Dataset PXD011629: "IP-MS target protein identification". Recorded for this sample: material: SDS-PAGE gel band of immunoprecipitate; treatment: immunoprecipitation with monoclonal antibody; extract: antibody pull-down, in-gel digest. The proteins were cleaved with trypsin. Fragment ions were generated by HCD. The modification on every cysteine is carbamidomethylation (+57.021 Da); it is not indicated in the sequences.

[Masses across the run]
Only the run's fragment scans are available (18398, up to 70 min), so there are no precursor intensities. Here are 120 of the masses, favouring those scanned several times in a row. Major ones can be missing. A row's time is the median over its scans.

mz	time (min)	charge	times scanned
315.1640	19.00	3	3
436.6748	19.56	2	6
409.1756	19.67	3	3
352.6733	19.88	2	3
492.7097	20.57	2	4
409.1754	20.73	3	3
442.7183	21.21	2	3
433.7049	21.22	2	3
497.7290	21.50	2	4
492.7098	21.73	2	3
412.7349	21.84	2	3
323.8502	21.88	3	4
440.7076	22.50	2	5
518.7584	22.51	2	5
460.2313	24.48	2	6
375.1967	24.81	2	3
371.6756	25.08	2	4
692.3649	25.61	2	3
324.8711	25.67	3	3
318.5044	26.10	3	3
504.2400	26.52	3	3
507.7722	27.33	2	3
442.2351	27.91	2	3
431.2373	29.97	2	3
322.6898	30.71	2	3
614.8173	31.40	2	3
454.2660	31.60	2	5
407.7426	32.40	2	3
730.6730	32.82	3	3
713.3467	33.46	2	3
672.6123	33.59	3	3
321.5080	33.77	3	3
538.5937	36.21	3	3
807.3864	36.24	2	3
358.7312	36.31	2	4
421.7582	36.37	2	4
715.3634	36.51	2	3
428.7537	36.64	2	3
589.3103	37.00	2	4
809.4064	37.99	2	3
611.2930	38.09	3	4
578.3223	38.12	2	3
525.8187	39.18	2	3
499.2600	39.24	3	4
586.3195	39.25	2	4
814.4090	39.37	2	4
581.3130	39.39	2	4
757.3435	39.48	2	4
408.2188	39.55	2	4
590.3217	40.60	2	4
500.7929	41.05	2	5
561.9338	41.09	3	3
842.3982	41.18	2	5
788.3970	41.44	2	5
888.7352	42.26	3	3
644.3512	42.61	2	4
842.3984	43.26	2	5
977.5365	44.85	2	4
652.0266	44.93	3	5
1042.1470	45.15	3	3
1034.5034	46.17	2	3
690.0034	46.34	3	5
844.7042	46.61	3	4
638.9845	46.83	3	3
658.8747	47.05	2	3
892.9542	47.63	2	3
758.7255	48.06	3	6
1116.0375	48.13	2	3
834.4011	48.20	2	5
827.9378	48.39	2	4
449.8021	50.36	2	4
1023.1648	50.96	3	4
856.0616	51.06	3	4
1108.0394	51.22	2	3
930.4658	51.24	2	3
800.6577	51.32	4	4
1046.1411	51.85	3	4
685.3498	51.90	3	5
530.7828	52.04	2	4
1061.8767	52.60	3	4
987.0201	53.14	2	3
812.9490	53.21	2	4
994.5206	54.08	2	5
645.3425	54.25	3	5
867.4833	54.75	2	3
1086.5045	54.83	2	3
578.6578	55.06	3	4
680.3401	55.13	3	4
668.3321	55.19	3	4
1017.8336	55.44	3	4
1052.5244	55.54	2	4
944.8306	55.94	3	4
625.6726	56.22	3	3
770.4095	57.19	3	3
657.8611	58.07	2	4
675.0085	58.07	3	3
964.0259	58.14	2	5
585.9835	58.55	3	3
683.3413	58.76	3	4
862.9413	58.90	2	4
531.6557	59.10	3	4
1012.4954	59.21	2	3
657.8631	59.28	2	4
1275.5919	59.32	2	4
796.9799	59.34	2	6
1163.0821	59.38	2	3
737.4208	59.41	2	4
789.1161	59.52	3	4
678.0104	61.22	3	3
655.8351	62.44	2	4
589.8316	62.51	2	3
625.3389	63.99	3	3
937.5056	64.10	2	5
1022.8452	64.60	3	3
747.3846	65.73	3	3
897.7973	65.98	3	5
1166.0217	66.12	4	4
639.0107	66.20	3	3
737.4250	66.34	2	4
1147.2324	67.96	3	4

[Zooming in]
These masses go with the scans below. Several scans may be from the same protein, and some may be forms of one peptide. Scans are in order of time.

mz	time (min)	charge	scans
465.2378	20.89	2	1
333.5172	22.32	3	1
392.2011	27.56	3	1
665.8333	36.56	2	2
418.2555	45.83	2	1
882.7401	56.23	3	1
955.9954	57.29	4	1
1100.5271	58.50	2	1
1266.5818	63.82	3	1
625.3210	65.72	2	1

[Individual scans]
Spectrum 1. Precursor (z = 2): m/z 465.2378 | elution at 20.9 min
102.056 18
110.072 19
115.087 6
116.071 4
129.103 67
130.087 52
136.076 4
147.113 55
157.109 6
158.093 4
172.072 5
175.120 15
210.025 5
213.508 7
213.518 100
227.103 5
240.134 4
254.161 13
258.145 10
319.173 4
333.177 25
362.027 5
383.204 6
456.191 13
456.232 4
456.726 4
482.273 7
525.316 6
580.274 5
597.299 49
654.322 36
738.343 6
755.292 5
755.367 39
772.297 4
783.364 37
Peak identities:
- 147.11: y1
- 333.18: y3
- 254.16: b2
- 383.20: b3
- 482.27: b4
- 597.30: b5
- 654.32: b6
- 783.36: b7
- 129.10: y1-H2O
- 130.09: y1-NH3
- 258.15: y2-H2O
- 580.27: b5-NH3
- 755.37: a7
- 456.23: p-H2O++
- 456.73: p-NH3++
- 227.10: int. PE
- 102.06: immonium E
Putative peptide: RPEVDGEK
P(correct): 99%
Other contenders: none close

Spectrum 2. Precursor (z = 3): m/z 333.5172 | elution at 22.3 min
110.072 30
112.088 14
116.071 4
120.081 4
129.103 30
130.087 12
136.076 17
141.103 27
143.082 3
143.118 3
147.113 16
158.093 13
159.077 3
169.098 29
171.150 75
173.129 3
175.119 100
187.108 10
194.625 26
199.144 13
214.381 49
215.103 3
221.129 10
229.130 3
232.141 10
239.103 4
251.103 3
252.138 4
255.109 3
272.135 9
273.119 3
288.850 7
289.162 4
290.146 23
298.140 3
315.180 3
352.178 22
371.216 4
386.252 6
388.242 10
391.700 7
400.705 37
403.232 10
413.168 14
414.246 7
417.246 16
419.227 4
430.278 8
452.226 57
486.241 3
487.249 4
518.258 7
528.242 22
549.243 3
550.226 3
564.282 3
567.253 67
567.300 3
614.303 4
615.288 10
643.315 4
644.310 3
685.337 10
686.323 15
Peak identities:
- 175.12: y1
- 388.24: y3
- 194.63: y3++
- 252.14: y4++
- 352.18: y6++
- 400.71: y7++
- 199.14: b2
- 158.09: y1-NH3
- 371.22: y3-NH3
- 486.24: y4-NH3
- 614.30: y5-H2O
- 615.29: y5-NH3
- 685.34: y6-H2O
- 686.32: y6-NH3
- 391.70: y7-H2O++
- 171.15: a2
- 298.14: int. PAE
- 413.17: int. PAED
- 112.09: immonium R-NH3
Putative peptide: VVPAEDGRR
P(correct): 99%
Other contenders: none close

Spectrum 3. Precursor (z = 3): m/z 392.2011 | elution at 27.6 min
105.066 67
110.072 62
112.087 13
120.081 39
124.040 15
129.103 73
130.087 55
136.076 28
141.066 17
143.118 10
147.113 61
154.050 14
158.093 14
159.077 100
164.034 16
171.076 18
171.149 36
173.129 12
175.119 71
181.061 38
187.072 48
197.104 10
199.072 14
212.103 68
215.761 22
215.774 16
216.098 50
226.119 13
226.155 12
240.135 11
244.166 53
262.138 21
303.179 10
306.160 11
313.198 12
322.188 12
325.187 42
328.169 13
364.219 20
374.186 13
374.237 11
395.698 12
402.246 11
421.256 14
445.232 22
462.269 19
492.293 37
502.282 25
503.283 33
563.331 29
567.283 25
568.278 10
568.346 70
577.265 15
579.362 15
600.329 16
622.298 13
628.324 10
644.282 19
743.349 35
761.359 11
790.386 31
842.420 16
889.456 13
Peak identities:
- 147.11: y1
- 262.14: y2
- 577.27: y5
- 790.39: y7
- 395.70: y7++
- 889.46: y8
- 445.23: y8++
- 187.07: b2
- 129.10: y1-H2O
- 130.09: y1-NH3
- 159.08: a2
- 313.20: int. VGR
- 112.09: immonium R-NH3
Putative peptide: DAVVGRPSMDK
P(correct): 99%
Other contenders: none close

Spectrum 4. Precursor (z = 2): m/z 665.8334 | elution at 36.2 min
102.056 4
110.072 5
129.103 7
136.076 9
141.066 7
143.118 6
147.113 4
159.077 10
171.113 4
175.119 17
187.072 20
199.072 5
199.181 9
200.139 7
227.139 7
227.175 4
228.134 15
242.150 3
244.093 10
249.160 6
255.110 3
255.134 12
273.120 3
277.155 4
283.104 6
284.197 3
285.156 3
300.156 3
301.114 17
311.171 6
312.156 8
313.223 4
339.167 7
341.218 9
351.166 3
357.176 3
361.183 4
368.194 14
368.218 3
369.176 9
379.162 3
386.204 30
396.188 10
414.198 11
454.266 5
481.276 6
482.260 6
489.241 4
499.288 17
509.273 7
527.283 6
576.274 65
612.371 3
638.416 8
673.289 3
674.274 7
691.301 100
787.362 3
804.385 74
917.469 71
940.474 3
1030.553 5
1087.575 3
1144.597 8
Peak identities:
- 175.12: y1
- 361.18: y3
- 691.30: y6
- 804.39: y7
- 917.47: y8
- 1030.55: y9
- 1087.58: y10
- 1144.60: y11
- 187.07: b2
- 244.09: b3
- 301.11: b4
- 414.20: b5
- 527.28: b6
- 673.29: y6-H2O
- 674.27: y6-NH3
- 787.36: y7-NH3
- 283.10: b4-H2O
- 396.19: b5-H2O
- 509.27: b6-H2O
- 159.08: a2
- 273.12: a4
- 386.20: a5
- 499.29: a6
- 143.12: int. GI-CO
- 171.11: int. GI
- 199.18: int. IL-CO
- 200.14: int. IN-CO
- 227.18: int. IL
- 228.13: int. IN
- 284.20: int. GIL
- 341.22: int. LIN
- 357.18: int. EGGI
- 102.06: immonium E
Putative peptide: GEGGILINSEGER
P(correct): 99%
Other contenders: none close

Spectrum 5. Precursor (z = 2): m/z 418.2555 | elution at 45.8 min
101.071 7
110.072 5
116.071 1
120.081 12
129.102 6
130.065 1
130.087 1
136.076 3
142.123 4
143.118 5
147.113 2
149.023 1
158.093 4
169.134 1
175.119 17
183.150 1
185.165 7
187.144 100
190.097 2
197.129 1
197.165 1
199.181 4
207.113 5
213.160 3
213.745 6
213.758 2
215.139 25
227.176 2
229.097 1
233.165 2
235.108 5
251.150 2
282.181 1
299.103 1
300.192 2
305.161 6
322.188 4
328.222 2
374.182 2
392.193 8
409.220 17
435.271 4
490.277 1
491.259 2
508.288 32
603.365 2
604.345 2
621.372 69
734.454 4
Peak identities:
- 175.12: y1
- 409.22: y3
- 508.29: y4
- 621.37: y5
- 734.45: y6
- 215.14: b2
- 328.22: b3
- 158.09: y1-NH3
- 392.19: y3-NH3
- 490.28: y4-H2O
- 491.26: y4-NH3
- 603.37: y5-H2O
- 604.35: y5-NH3
- 197.13: b2-H2O
- 187.14: a2
- 185.17: int. LV-CO
- 199.18: int. LL-CO
- 207.11: int. FS-CO
- 213.16: int. LV
- 227.18: int. LL
- 235.11: int. FS
- 120.08: immonium F
Putative peptide: TLLVFSR
P(correct): 45%
Other contenders: TILVFSR (prob. 45%)
I/L variants: identical fragment masses.

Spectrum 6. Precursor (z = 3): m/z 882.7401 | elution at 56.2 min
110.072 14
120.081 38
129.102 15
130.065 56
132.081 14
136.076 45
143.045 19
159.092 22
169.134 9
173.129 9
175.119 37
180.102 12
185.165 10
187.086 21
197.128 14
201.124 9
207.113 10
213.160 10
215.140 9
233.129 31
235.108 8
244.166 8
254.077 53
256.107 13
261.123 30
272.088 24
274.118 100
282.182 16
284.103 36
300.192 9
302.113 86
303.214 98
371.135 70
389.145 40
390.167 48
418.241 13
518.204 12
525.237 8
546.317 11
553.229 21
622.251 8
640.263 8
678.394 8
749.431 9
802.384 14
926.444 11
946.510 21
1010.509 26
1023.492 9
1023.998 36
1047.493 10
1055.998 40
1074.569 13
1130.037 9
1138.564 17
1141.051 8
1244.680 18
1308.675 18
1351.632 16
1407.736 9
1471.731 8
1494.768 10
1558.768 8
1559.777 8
Peak identities:
- 175.12: y1
- 303.21: y2
- 418.24: y3
- 678.39: y5
- 749.43: y6
- 1010.51: y9
- 1138.56: y10
- 1308.68: y12
- 1471.73: y13
- 1558.77: y14
- 1056.00: y18++
- 302.11: b2
- 389.15: b3
- 946.51: y9-CH4SO
- 1074.57: y10-CH4SO
- 1244.68: y12-CH4SO
- 1407.74: y13-CH4SO
- 1494.77: y14-CH4SO
- 1024.00: y18-CH4SO++
- 1047.49: y18-NH3++
- 284.10: b2-H2O
- 371.14: b3-H2O
- 518.20: b4-H2O
- 274.12: a2
- 207.11: int. SF-CO
- 233.13: int. PY-CO
- 235.11: int. SF
- 261.12: int. PY
- 390.17: int. PYE
- 553.23: int. PYEY
- 640.26: int. PYEYS
- 120.08: immonium F
- 136.08: immonium Y
- 159.09: immonium W
- 1559.78: y14 isotope
Putative peptide: DWSFPYEYSYGLQGGM(+15.99)AFLDKR
P(correct): 99%
Other contenders: none close

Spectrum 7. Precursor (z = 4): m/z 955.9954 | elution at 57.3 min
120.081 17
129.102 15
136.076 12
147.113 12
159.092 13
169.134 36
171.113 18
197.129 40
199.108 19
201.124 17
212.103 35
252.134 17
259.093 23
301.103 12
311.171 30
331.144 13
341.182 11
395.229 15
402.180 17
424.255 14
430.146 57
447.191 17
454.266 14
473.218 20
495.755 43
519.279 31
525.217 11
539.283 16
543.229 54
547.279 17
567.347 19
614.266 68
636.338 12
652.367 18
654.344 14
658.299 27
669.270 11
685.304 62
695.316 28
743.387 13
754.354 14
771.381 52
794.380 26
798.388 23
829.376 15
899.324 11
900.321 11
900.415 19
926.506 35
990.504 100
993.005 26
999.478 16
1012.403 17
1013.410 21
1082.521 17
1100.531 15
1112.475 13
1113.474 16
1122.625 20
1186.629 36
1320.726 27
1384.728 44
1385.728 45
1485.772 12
Peak identities:
- 212.10: y3++
- 695.32: y6
- 794.38: y7
- 990.50: y9
- 495.76: y9++
- 1186.63: y11
- 1384.73: y13
- 1485.77: y14
- 743.39: y14++
- 331.14: b3
- 402.18: b4
- 473.22: b5
- 658.30: b7
- 771.38: b8
- 926.51: y9-CH4SO
- 1122.63: y11-CH4SO
- 1320.73: y13-CH4SO
- 754.35: b8-NH3
- 341.18: int. PATA
- 395.23: int. PTPV
- 447.19: int. PTM(+15.99)T
- 454.27: int. PATAL
- 567.35: int. PATALL
- 1385.73: y13 isotope
Putative peptide: AMQAAGQIPATALLPTM(+15.99)TPDGLAVTPTPVPVVGSQM(+15.99)TR
P(correct): 90%
Other contenders: none close

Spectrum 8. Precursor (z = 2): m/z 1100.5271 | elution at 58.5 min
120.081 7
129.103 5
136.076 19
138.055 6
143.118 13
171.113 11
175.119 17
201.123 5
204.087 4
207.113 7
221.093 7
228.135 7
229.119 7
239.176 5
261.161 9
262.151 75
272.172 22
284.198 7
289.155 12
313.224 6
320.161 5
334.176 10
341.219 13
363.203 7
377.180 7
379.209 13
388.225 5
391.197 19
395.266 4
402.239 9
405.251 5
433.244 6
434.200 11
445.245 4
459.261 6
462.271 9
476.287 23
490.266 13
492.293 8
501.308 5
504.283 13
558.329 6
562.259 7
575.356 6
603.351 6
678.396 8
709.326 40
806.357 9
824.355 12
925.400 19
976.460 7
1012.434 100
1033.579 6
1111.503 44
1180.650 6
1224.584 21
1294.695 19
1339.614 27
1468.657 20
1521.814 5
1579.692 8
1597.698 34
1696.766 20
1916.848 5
Peak identities:
- 175.12: y1
- 262.15: y2
- 377.18: y3
- 434.20: y4
- 562.26: y5
- 709.33: y6
- 824.36: y7
- 925.40: y8
- 1012.43: y9
- 1111.50: y10
- 1224.58: y11
- 1339.61: y12
- 1468.66: y13
- 1597.70: y14
- 1696.77: y15
- 1916.85: y17
- 171.11: b2
- 284.20: b3
- 341.22: b4
- 504.28: b5
- 603.35: b6
- 976.46: b9
- 1579.69: y14-H2O
- 143.12: a2
- 313.22: a4
- 476.29: a5
- 575.36: a6
- 201.12: int. VE-CO
- 221.09: int. GY
- 229.12: int. VE
- 320.16: int. GYV
- 334.18: int. LGY
- 433.24: int. LGYV
- 120.08: immonium F
- 136.08: immonium Y
Putative peptide: GILGYVEEDLVSTDFQGDSR
P(correct): 99%
Other contenders: none close

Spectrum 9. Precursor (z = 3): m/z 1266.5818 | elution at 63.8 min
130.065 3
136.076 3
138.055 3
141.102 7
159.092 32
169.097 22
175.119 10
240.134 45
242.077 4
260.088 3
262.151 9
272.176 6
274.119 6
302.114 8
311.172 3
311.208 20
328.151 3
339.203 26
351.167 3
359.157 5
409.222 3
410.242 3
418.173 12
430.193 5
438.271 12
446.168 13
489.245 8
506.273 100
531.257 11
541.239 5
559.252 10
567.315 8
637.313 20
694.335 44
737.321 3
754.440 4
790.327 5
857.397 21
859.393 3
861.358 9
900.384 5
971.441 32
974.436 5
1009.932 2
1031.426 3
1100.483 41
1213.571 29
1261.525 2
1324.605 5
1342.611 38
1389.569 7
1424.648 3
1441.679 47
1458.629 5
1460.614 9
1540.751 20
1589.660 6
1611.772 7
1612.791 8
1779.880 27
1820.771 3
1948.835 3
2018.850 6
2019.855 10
Peak identities: none
Putative peptide: no confident match

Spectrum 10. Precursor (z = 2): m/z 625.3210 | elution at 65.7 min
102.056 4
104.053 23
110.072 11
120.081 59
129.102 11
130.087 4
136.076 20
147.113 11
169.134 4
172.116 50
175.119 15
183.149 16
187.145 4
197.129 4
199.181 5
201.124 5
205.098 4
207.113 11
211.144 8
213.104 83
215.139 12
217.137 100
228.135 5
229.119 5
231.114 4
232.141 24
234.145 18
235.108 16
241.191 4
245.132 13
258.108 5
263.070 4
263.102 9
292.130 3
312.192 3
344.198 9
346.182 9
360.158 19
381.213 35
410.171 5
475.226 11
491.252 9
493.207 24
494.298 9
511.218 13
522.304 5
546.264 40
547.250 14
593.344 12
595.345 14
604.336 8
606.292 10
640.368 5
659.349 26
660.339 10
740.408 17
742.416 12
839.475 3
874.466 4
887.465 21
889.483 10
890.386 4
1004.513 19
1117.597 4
Peak identities:
- 147.11: y1
- 234.15: y2
- 381.21: y3
- 494.30: y4
- 595.35: y5
- 742.42: y6
- 889.48: y7
- 1004.51: y8
- 1117.60: y9
- 245.13: b2
- 360.16: b3
- 129.10: y1-H2O
- 130.09: y1-NH3
- 217.14: a2
- 410.17: int. DFF
- 511.22: int. DFFT
- 104.05: immonium M
- 120.08: immonium F
Putative peptide: MLDFFTIFSK picked at isotope +1
P(correct): 90%
Other contenders: MTLAELLDESK (prob. 5%)
The evidence is split between these peptides.
Likely co-fragmented peptide: FGVEQDVDM(+15.99)VFASFIR/3 at m/z 625.97, with y1 175.12, b2 205.10, y4 522.30, y5 593.34, y6 740.41, y7 839.48, b8 890.39

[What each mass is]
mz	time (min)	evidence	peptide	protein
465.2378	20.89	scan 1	RPEVDGEK	MRPS28
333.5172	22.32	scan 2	VVPAEDGRR	RAB3D
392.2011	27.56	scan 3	DAVVGRPSMDK	ATL3
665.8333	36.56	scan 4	GEGGILINSEGER	sdha
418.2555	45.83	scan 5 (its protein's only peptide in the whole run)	TLLVFSR (I or L uncertain)	babam1 (rests on one peptide)
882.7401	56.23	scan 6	DWSFPYEYSYGLQGGM(+15.99)AFLDKR	ATL3
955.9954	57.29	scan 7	AMQAAGQIPATALLPTM(+15.99)TPDGLAVTPTPVPVVGSQM(+15.99)TR	U2AF2
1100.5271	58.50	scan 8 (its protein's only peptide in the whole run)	GILGYVEEDLVSTDFQGDSR	GAPC3 (rests on one peptide)
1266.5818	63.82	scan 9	not assigned	-
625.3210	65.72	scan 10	MLDFFTIFSK picked at isotope +1	SRPRA

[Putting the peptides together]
- Scans 3 and 6: 2 peptides of Atlastin-3 (ATL3, Q6DD88, Homo sapiens). These scans cover residues 214-235 and 528-538 of its 541 residues.